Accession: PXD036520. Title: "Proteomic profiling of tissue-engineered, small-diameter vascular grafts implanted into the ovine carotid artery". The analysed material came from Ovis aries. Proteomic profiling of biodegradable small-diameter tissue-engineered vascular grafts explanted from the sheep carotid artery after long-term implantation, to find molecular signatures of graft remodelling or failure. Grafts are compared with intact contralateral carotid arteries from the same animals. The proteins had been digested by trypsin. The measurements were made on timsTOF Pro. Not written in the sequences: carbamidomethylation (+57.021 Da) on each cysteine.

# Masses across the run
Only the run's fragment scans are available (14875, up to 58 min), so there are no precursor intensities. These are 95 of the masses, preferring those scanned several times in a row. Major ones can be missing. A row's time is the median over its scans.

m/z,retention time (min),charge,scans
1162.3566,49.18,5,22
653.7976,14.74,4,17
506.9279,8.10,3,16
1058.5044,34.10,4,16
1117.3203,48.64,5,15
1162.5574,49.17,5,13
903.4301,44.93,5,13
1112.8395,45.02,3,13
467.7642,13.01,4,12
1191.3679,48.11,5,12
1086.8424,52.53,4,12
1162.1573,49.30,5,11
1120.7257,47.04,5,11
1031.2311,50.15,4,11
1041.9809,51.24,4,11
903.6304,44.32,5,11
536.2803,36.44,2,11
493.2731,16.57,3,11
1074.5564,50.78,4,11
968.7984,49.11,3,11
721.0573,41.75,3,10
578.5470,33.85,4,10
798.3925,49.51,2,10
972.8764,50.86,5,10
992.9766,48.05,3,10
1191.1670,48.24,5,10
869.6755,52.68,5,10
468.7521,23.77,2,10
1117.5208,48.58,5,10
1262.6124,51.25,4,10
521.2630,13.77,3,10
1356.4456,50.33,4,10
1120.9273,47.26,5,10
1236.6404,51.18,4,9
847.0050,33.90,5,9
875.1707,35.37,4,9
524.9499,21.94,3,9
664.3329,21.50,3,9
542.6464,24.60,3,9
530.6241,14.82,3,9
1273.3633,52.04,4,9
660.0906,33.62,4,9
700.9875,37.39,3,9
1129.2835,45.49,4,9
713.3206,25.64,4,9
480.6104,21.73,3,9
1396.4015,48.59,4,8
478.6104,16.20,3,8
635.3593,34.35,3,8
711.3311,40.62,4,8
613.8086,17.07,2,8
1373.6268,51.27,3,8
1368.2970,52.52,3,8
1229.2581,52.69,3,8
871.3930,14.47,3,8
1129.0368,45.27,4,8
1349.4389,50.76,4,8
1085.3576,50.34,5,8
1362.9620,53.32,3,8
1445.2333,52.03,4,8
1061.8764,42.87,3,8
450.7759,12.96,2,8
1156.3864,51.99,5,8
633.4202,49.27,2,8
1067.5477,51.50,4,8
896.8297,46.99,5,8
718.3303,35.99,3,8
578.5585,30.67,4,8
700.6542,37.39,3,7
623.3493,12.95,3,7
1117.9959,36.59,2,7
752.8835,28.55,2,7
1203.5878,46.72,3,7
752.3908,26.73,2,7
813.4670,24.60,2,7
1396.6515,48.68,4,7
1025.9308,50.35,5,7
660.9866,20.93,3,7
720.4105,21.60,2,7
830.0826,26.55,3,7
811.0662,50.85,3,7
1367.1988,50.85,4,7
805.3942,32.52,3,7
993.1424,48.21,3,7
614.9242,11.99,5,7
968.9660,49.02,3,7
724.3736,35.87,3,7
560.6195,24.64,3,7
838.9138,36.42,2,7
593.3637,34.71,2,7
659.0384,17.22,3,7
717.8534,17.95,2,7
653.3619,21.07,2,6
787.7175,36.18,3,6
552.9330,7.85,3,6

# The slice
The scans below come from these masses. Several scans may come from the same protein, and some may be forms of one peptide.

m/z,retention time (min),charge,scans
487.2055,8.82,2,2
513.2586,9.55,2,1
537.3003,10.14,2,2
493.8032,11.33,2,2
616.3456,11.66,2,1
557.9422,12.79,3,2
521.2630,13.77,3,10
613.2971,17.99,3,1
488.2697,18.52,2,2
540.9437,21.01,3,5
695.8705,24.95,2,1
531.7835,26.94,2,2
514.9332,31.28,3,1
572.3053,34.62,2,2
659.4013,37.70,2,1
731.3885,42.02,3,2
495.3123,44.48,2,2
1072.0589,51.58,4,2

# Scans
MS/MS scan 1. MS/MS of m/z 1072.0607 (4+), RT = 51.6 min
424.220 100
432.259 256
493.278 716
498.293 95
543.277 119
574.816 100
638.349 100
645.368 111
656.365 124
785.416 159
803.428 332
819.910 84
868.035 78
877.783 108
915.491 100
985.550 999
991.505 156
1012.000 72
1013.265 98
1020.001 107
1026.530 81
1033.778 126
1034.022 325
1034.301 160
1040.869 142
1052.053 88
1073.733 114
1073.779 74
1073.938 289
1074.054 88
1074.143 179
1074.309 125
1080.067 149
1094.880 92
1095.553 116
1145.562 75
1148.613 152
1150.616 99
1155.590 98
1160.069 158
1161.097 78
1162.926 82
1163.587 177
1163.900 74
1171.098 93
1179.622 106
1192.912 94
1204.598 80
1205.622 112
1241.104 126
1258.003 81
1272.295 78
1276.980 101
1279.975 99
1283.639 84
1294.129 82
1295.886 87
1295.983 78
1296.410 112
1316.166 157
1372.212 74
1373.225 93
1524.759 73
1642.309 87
Fragment ions: nothing assigned
Rank 1: unidentified

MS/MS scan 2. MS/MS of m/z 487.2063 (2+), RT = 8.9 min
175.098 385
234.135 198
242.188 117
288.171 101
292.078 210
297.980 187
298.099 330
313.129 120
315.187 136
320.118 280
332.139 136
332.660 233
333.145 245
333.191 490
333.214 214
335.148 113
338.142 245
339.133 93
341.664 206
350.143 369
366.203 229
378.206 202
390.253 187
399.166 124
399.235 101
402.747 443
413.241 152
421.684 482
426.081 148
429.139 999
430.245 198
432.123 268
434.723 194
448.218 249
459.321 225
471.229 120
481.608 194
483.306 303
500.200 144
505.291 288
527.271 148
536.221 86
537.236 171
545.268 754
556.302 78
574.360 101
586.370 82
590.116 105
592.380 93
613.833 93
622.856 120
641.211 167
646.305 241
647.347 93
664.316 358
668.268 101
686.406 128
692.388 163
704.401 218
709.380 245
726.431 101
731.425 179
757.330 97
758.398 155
Fragment ions:
m/z 333.191: y2
m/z 448.218: y3
m/z 545.268: y4
m/z 341.664: y5++
m/z 421.684: y6++
m/z 292.078: b2
m/z 429.139: b3
m/z 641.211: b5
m/z 527.271: y4-H2O
m/z 664.316: y5-H2O
m/z 332.660: y5-H2O++
m/z 350.143: int(HPD)
m/z 399.166: int(PDW)
m/z 536.221: int(HPDW)
Rank 1: MCHPDWK - 98%
Protein: Collagen alpha-1(I) chain (JEQ12_002924, A0A835ZZ30)

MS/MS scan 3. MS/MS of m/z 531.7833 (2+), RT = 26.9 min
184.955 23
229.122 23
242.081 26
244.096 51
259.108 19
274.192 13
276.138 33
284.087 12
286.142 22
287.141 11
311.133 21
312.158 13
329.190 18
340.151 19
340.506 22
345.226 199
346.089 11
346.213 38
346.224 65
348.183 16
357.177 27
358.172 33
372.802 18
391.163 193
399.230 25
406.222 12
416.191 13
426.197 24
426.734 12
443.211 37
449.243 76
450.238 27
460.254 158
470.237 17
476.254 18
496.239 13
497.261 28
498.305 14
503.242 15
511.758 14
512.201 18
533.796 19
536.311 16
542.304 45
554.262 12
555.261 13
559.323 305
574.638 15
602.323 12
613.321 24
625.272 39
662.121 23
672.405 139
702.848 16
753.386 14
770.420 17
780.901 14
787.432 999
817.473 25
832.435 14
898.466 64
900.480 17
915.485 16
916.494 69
Fragment ions:
m/z 274.192: y2
m/z 345.226: y3
m/z 460.254: y4
m/z 559.323: y5
m/z 672.405: y6
m/z 787.432: y7
m/z 915.485: y8
m/z 276.138: b2
m/z 391.163: b3
m/z 770.420: y7-NH3
m/z 898.466: y8-NH3
m/z 449.243: y8-H2O++
m/z 259.108: b2-NH3
m/z 244.096: int(QD)
m/z 286.142: int(VDA)
m/z 357.177: int(QDL)
Rank 1: FQDLVDAVR - 99%
Protein: Thrombospondin-1 (JEQ12_018084, A0A836ADT6)

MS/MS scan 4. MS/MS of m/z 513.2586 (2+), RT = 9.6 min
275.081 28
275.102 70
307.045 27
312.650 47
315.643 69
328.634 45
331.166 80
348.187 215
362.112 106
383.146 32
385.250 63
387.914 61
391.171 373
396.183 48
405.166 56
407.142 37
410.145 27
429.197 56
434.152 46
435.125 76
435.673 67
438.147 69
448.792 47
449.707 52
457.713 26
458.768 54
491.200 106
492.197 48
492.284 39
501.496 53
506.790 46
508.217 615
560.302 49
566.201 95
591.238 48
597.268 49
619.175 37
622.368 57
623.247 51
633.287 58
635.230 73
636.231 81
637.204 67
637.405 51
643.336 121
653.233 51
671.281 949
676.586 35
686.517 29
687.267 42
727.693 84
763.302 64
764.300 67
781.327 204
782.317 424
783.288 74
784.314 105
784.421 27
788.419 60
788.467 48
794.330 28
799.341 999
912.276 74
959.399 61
Fragment ions:
m/z 348.187: y3
m/z 508.217: y4
m/z 671.281: y5
m/z 799.341: y6
m/z 331.166: y3-NH3
m/z 491.200: y4-NH3
m/z 781.327: y6-H2O
m/z 782.317: y6-NH3
m/z 391.171: y6-H2O++
m/z 275.081: int(CN)
m/z 362.112: int(CNS)
m/z 438.147: int(YCN)
m/z 566.201: int(QYCN)
Rank 1: LIQYCNSK - 99%
Protein: Aldo-keto reductase family 1 member B1 (JEQ12_015732, A0A836AH49)

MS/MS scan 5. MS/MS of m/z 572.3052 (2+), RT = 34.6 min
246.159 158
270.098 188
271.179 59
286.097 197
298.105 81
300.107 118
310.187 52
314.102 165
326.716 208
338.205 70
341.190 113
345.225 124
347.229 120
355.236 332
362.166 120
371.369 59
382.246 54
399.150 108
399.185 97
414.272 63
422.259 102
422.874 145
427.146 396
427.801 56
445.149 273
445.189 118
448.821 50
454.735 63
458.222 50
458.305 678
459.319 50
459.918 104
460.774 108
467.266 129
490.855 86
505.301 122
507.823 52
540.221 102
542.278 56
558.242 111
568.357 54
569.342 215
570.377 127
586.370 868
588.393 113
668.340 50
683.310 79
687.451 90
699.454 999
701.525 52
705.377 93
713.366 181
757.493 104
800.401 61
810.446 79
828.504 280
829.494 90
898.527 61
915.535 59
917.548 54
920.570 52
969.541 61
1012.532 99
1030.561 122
Fragment ions:
m/z 246.159: y2
m/z 345.225: y3
m/z 458.305: y4
m/z 586.370: y5
m/z 699.454: y6
m/z 828.504: y7
m/z 915.535: y8
m/z 1030.561: y9
m/z 445.149: b4
m/z 558.242: b5
m/z 569.342: y5-NH3
m/z 1012.532: y9-H2O
m/z 298.105: b3-H2O
m/z 427.146: b4-H2O
m/z 540.221: b5-H2O
m/z 355.236: int(LQL)
Rank 1: [+42.0106]-ADSELQLVAR - 99%
Protein: Adenine phosphoribosyltransferase (APRT, A0AC11BQW5)

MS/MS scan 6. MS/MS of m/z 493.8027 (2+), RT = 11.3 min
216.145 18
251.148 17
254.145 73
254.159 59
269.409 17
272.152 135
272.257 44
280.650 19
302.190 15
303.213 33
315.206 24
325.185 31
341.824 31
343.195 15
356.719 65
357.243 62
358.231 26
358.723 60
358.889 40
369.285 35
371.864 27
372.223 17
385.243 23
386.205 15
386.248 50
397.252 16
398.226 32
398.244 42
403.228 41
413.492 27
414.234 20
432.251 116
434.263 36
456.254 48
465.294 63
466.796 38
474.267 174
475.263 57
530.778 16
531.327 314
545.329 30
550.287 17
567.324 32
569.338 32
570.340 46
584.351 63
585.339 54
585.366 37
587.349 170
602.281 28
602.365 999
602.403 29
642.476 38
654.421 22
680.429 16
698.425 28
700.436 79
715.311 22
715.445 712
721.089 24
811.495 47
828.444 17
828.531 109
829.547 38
Fragment ions:
m/z 303.213: y2
m/z 432.251: y3
m/z 531.327: y4
m/z 602.365: y5
m/z 715.445: y6
m/z 358.231: y6++
m/z 828.531: y7
m/z 465.294: y8++
m/z 385.243: b4
m/z 584.351: y5-H2O
m/z 585.339: y5-NH3
m/z 698.425: y6-NH3
m/z 811.495: y7-NH3
m/z 254.145: b3-H2O
m/z 456.254: int(AVER)
Rank 1: GTLLAVERK - 99%
Protein: Thrombospondin-1 (JEQ12_018084, A0A836ADT6)

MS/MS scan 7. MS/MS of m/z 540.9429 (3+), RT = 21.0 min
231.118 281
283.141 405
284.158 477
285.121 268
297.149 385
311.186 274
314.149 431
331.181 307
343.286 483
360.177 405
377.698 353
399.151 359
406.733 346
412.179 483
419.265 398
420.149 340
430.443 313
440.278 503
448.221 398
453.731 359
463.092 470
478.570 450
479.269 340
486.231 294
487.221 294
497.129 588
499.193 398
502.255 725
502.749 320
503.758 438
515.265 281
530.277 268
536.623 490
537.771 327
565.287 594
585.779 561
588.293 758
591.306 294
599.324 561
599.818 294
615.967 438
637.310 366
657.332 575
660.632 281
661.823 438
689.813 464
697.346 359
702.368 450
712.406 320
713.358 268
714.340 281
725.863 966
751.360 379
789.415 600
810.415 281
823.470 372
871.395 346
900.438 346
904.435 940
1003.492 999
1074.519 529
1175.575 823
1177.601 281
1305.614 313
Fragment ions:
m/z 440.278: y3
m/z 702.368: y5
m/z 789.415: y6
m/z 904.435: y7
m/z 1003.492: y8
m/z 502.255: y8++
m/z 1074.519: y9
m/z 537.771: y9++
m/z 1175.575: y10
m/z 588.293: y10++
m/z 661.823: y11++
m/z 697.346: y12++
m/z 725.863: y13++
m/z 1305.614: y11-NH3
Rank 1: AVGAFTAVDSFDHKR - 99%
Protein: Parvalbumin (JEQ12_014802, A0A6P3E3J6)

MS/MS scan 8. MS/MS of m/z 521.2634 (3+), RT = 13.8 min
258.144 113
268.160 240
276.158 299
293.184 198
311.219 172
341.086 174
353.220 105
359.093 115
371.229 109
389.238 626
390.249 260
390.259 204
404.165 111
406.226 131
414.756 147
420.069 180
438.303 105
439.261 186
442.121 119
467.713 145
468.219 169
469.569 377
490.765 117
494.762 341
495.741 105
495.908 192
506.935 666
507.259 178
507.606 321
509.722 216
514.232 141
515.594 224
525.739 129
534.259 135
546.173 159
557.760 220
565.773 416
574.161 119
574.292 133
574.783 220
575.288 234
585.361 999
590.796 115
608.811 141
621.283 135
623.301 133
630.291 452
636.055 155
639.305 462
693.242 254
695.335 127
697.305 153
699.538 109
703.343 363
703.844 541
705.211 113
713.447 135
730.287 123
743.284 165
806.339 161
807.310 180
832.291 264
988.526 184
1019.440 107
Fragment ions: nothing assigned
Rank 1: none found

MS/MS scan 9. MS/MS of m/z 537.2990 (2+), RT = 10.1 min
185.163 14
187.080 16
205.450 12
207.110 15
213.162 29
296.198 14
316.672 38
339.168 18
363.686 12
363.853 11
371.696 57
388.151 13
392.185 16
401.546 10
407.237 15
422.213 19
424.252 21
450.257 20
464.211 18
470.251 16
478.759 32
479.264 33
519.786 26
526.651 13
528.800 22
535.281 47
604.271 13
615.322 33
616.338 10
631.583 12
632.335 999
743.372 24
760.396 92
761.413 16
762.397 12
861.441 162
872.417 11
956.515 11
Fragment ions:
m/z 535.281: y5
m/z 632.335: y6
m/z 316.672: y6++
m/z 760.396: y7
m/z 861.441: y8
m/z 213.162: b2
m/z 743.372: y7-NH3
m/z 371.696: y7-H2O++
m/z 956.515: y9-H2O
m/z 478.759: y9-H2O++
m/z 296.198: b3-H2O
m/z 424.252: b4-H2O
m/z 185.163: a2
m/z 479.264: y9-H2O++ isotope
Rank 1: VLTQPSSVSR - 85%
Protein: Ig-like domain-containing protein (JEQ12_007507, A0A836CXD6)

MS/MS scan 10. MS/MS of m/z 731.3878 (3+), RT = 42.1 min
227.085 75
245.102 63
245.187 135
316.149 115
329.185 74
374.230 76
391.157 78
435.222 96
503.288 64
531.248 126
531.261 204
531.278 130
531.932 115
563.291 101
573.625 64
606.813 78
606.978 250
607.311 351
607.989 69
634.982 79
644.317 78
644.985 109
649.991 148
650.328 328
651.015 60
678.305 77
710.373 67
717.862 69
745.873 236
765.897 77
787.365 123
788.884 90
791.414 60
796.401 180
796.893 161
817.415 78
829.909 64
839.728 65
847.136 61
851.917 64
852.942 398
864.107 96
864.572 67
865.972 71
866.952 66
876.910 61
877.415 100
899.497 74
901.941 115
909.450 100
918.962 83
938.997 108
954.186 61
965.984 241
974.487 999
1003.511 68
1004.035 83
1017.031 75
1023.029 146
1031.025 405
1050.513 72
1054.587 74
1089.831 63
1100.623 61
Fragment ions:
m/z 245.187: y2
m/z 374.230: y3
m/z 938.997: y17++
m/z 1003.511: y18++
m/z 316.149: b3
m/z 678.305: b7
m/z 710.373: b13++
m/z 745.873: b14++
m/z 796.401: b15++
m/z 852.942: b16++
m/z 974.487: b18++
m/z 1031.025: b19++
m/z 965.984: b18-NH3++
Rank 1: VSEFSGANKEKLEATINELI - 99%
Protein: Thioredoxin (TXN, P50413)

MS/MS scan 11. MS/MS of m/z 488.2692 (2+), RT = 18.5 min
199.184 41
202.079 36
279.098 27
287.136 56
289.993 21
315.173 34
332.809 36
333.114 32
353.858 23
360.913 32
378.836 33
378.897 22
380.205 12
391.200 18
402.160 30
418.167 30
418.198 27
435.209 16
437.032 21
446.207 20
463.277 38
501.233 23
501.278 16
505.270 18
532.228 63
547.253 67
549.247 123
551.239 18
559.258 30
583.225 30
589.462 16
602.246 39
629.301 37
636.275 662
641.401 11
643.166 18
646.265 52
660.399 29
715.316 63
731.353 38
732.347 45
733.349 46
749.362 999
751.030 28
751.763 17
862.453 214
Fragment ions:
m/z 435.209: y3
m/z 549.247: y4
m/z 636.275: y5
m/z 749.362: y6
m/z 862.453: y7
m/z 287.136: y2-NH3
m/z 532.228: y4-NH3
m/z 731.353: y6-H2O
m/z 732.347: y6-NH3
m/z 446.207: int(LSNM)
Rank 1: IILSNMER - 99%
Protein: Inositol monophosphatase 1 (JEQ12_019565, A0A836ACT4)

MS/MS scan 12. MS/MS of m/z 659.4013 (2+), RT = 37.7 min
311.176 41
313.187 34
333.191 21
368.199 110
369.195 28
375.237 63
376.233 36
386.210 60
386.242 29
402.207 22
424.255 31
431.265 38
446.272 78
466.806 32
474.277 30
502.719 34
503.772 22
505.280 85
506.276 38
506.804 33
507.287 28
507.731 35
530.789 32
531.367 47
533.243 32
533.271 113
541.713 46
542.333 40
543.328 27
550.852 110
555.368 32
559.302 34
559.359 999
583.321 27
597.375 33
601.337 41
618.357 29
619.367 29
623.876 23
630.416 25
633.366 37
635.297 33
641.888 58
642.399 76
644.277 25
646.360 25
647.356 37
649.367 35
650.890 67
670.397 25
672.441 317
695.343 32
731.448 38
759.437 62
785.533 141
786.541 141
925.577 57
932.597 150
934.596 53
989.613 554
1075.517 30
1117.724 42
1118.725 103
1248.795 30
Fragment ions:
m/z 375.237: y3
m/z 446.272: y4
m/z 559.359: y5
m/z 672.441: y6
m/z 785.533: y7
m/z 932.597: y8
m/z 466.806: y8++
m/z 989.613: y9
m/z 1117.724: y10
m/z 623.876: y11++
m/z 386.210: b4
m/z 533.271: b5
m/z 646.360: b6
m/z 759.437: b7
m/z 542.333: y5-NH3
m/z 550.852: y10-NH3++
m/z 311.176: b3-H2O
m/z 368.199: b4-H2O
m/z 506.804: b10-H2O++
m/z 507.287: b10-NH3++
m/z 505.280: a5
m/z 731.448: a7
m/z 650.890: parent-NH3++
m/z 333.191: int(KGF)
m/z 431.265: int(GFLL)
m/z 786.541: y7 isotope
Rank 1: AEKGFLLLASLR - 99%
Protein: Thrombospondin-1 (JEQ12_018084, A0A836ADT6)

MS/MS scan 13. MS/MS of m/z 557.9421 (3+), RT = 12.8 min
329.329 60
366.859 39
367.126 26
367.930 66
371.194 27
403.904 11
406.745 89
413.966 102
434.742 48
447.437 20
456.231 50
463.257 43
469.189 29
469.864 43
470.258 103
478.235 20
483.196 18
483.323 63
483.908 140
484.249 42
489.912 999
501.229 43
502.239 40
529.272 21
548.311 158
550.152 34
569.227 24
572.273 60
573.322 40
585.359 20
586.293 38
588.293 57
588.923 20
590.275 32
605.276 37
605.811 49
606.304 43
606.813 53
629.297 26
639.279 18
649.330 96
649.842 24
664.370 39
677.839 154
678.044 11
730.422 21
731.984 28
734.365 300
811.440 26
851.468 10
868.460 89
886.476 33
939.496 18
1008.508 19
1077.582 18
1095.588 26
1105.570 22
Fragment ions:
m/z 529.272: y5
m/z 586.293: y6
m/z 811.440: y8
m/z 868.460: y9
m/z 434.742: y9++
m/z 939.496: y10
m/z 470.258: y10++
m/z 1095.588: y12
m/z 605.811: y13++
m/z 649.330: y14++
m/z 677.839: y15++
m/z 734.365: y16++
m/z 489.912: y16+++
m/z 572.273: b13++
m/z 1077.582: y12-H2O
Rank 1: GFP[+15.9949]GSDGVAGPKGPAGER - 90%
Protein: Collagen alpha-1(I) chain (JEQ12_002924, A0A835ZZ30)

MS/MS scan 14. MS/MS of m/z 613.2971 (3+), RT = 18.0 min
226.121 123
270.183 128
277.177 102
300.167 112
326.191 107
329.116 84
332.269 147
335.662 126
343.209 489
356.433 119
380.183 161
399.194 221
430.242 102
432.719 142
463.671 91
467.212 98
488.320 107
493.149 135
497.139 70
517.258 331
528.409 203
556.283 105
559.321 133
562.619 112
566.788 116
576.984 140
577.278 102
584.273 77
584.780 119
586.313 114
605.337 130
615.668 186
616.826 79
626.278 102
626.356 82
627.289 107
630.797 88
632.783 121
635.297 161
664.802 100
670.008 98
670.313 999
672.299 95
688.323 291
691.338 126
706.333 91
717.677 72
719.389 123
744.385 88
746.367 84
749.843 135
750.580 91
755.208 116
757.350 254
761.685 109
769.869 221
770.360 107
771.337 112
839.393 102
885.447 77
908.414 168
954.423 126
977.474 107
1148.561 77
Fragment ions:
m/z 343.209: y3
m/z 670.313: y6
m/z 335.662: y6++
m/z 757.350: y7
m/z 885.447: y8
m/z 688.323: y12++
m/z 769.869: y13++
m/z 300.167: b3
m/z 691.338: b6
m/z 584.780: b10++
Rank 1: NGKYDLDFKSPDDPAR - 90%
Protein: Enolase 3 (ENO3, A0AC11DZA6)

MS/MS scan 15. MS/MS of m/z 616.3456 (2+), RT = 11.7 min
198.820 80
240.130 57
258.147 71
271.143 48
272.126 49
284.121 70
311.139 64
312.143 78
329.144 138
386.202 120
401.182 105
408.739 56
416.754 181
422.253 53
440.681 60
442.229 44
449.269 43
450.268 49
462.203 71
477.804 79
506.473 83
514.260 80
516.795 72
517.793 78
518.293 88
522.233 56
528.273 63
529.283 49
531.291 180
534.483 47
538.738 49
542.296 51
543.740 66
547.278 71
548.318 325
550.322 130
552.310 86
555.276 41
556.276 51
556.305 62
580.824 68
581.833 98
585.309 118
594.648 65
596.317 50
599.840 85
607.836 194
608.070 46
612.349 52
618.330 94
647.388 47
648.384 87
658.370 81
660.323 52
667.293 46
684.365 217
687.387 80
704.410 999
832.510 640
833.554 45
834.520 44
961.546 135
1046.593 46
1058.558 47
Fragment ions:
m/z 548.318: y4
m/z 647.388: y5
m/z 704.410: y6
m/z 832.510: y7
m/z 416.754: y7++
m/z 961.546: y8
m/z 516.795: y9++
m/z 552.310: y10++
m/z 580.824: y11++
m/z 271.143: b4
m/z 528.273: b6
m/z 585.309: b7
m/z 684.365: b8
m/z 529.283: b11++
m/z 531.291: y4-NH3
m/z 687.387: y6-NH3
m/z 607.836: parent-NH3++
m/z 258.147: int(EK)
m/z 272.126: int(AAE)
m/z 329.144: int(GAAE)
m/z 386.202: int(AEKG)
Rank 1: AGAAEKGVPLYR - 99%
Protein: Enolase 3 (ENO3, A0AC11DZA6)

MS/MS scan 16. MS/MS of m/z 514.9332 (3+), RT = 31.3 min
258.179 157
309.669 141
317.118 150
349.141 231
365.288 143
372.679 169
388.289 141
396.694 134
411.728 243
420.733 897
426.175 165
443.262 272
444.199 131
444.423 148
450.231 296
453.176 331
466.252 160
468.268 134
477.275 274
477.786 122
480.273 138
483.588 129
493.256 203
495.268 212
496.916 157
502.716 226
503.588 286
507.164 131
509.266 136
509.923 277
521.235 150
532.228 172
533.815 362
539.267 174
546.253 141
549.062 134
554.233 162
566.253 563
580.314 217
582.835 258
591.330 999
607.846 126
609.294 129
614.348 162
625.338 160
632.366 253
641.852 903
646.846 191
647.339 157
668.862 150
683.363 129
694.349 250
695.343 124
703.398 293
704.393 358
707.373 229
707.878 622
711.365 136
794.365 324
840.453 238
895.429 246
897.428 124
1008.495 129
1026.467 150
Fragment ions:
m/z 388.289: y3
m/z 632.366: y5
m/z 703.398: y6
m/z 840.453: y7
m/z 420.733: y7++
m/z 477.275: y8++
m/z 533.815: y9++
m/z 591.330: y10++
m/z 641.852: y11++
m/z 707.373: y12++
m/z 258.179: y2-NH3
m/z 614.348: y5-H2O
m/z 411.728: y7-H2O++
m/z 468.268: y8-H2O++
m/z 453.176: int(HAED)
Rank 1: [+42.0106]-SMTDLLHAEDIKK - 99%
Protein: Parvalbumin (JEQ12_014802, A0A6P3E3J6)

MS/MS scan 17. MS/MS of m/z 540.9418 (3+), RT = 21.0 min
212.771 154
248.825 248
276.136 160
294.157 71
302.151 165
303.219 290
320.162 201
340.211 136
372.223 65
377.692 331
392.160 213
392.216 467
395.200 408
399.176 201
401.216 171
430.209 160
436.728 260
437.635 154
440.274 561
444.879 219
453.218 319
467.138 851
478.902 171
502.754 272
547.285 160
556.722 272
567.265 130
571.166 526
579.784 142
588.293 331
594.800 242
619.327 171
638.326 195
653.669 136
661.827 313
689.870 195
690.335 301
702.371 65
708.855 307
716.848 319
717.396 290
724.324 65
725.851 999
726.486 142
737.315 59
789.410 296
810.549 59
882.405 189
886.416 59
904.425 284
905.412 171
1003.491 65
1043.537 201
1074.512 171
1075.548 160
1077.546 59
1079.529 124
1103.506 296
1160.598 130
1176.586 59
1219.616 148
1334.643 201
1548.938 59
Same precursor as scan 7 and at about the same time. Shared peaks include scan 7's y5, y6, y7, y8, y9, y10++, y11++ and y13++.
Fragment ions:
m/z 303.219: y2
m/z 440.274: y3
m/z 702.371: y5
m/z 789.410: y6
m/z 395.200: y6++
m/z 904.425: y7
m/z 1003.491: y8
m/z 1074.512: y9
m/z 588.293: y10++
m/z 661.827: y11++
m/z 725.851: y13++
m/z 547.285: b6
m/z 717.396: b8
m/z 886.416: y7-H2O
m/z 579.784: y10-NH3++
m/z 716.848: y13-H2O++
m/z 276.136: int(GAF)
m/z 302.151: int(AFT-H2O)
m/z 320.162: int(AFT)
Rank 1: AVGAFTAVDSFDHKR - 99%
Protein: Parvalbumin (JEQ12_014802, A0A6P3E3J6)

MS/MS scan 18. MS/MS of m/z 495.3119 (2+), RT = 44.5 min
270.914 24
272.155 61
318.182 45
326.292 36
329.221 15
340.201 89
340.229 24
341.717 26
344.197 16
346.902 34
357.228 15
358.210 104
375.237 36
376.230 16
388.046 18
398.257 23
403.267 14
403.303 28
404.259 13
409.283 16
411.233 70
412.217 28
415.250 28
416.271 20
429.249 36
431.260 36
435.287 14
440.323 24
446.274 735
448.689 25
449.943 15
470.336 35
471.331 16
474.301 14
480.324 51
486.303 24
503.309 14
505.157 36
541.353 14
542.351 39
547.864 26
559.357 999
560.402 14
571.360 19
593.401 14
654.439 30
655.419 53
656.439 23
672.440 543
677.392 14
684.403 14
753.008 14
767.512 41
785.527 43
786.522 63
Compared with scan 12, the neutral mass is about 328.18 Da lighter. The peaks in common include scan 12's y3, y4, y5, y6 and y7. Moved by the same mass: scan 12's b6 to 318.182 (b3 here).
Fragment ions:
m/z 375.237: y3
m/z 446.274: y4
m/z 559.357: y5
m/z 672.440: y6
m/z 785.527: y7
m/z 318.182: b3
m/z 357.228: y3-H2O
m/z 358.210: y3-NH3
m/z 429.249: y4-NH3
m/z 541.353: y5-H2O
m/z 654.439: y6-H2O
m/z 655.419: y6-NH3
m/z 767.512: y7-H2O
m/z 684.403: b7-H2O
m/z 486.303: parent-H2O++
Rank 1: GFLLLASLR - 99%
Protein: Thrombospondin-1 (JEQ12_018084, A0A836ADT6)

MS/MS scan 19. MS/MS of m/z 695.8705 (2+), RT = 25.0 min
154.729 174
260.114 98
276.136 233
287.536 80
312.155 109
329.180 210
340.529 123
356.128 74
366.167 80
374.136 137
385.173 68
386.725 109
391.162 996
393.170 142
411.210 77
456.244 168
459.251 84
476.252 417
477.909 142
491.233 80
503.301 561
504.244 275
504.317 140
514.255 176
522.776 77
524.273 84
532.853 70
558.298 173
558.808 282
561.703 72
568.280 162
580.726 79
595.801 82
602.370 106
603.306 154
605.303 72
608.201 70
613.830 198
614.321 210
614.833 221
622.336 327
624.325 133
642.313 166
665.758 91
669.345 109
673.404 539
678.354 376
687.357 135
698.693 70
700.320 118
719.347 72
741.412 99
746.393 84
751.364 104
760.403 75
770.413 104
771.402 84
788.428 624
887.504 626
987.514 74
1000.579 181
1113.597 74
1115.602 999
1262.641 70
Compared with scan 3, this peptide measures about 328.17 Da heavier. Recurring here: that scan's b2 and b3. Shifted by that mass: scan 3's y2 to 602.370 (y5 here), y3 to 673.404 (y6 here), y4 to 788.428 (y7 here), y5 to 887.504 (y8 here), y6 to 1000.579 (y9 here).
Fragment ions:
m/z 503.301: y4
m/z 602.370: y5
m/z 673.404: y6
m/z 788.428: y7
m/z 887.504: y8
m/z 1000.579: y9
m/z 622.336: y11++
m/z 276.136: b2
m/z 391.162: b3
m/z 504.244: b4
m/z 603.306: b5
m/z 522.776: b9++
m/z 1115.602: b10
m/z 558.298: b10++
m/z 329.180: y3-H2O
m/z 770.413: y7-H2O
m/z 771.402: y7-NH3
m/z 613.830: y11-NH3++
m/z 374.136: b3-NH3
m/z 700.320: b6-H2O
m/z 514.255: b9-NH3++
m/z 476.252: a4
m/z 687.357: parent-NH3++
m/z 456.244: int(QDLV)
Rank 1: FQDLVDAVRAEK - 99%
Protein: Thrombospondin-1 (JEQ12_018084, A0A836ADT6)

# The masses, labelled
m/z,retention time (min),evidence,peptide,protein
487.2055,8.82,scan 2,MCHPDWK,Collagen alpha-1(I) chain (A0A835ZZ30)
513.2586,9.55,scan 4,LIQYCNSK,Aldo-keto reductase family 1 member B1 (A0A836AH49)
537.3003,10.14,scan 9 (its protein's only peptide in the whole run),VLTQPSSVSR,Ig-like domain-containing protein (A0A836CXD6) (rests on one peptide)
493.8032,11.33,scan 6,GTLLAVERK,Thrombospondin-1 (A0A836ADT6)
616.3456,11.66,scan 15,AGAAEKGVPLYR,ENO3
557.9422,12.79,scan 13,GFP[+15.9949]GSDGVAGPKGPAGER,Collagen alpha-1(I) chain (A0A835ZZ30)
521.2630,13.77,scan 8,unknown,-
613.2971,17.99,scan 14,NGKYDLDFKSPDDPAR,ENO3
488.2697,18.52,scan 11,IILSNMER,Inositol monophosphatase 1 (A0A836ACT4)
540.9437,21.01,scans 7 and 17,AVGAFTAVDSFDHKR,Parvalbumin (A0A6P3E3J6)
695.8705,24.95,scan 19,FQDLVDAVRAEK,Thrombospondin-1 (A0A836ADT6)
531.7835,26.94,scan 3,FQDLVDAVR,Thrombospondin-1 (A0A836ADT6)
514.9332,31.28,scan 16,[+42.0106]-SMTDLLHAEDIKK,Parvalbumin (A0A6P3E3J6)
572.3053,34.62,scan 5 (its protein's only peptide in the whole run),[+42.0106]-ADSELQLVAR,APRT (rests on one peptide)
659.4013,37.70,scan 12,AEKGFLLLASLR,Thrombospondin-1 (A0A836ADT6)
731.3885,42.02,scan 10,VSEFSGANKEKLEATINELI,TXN
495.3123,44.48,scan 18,GFLLLASLR,Thrombospondin-1 (A0A836ADT6)
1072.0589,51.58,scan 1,unknown,-

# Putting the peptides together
- Scans 2 and 13: 2 peptides of Collagen alpha-1(I) chain (JEQ12_002924, A0A835ZZ30). These scans cover residues 550-567 and 1320-1326 of its 1520 residues.
- Scans 3, 6, 12, 18 and 19: 5 peptides of Thrombospondin-1 (JEQ12_018084, A0A836ADT6). These scans cover residues 138-158 and 165-173 of its 1234 residues.
- Scans 7, 16 and 17: 2 peptides of Parvalbumin (JEQ12_014802, A0A6P3E3J6). These scans cover residues 2-29 of its 110 residues.
- Scans 14 and 15: 2 peptides of Enolase 3 (ENO3, A0AC11DZA6). These scans cover residues 127-138 and 260-275 of its 440 residues.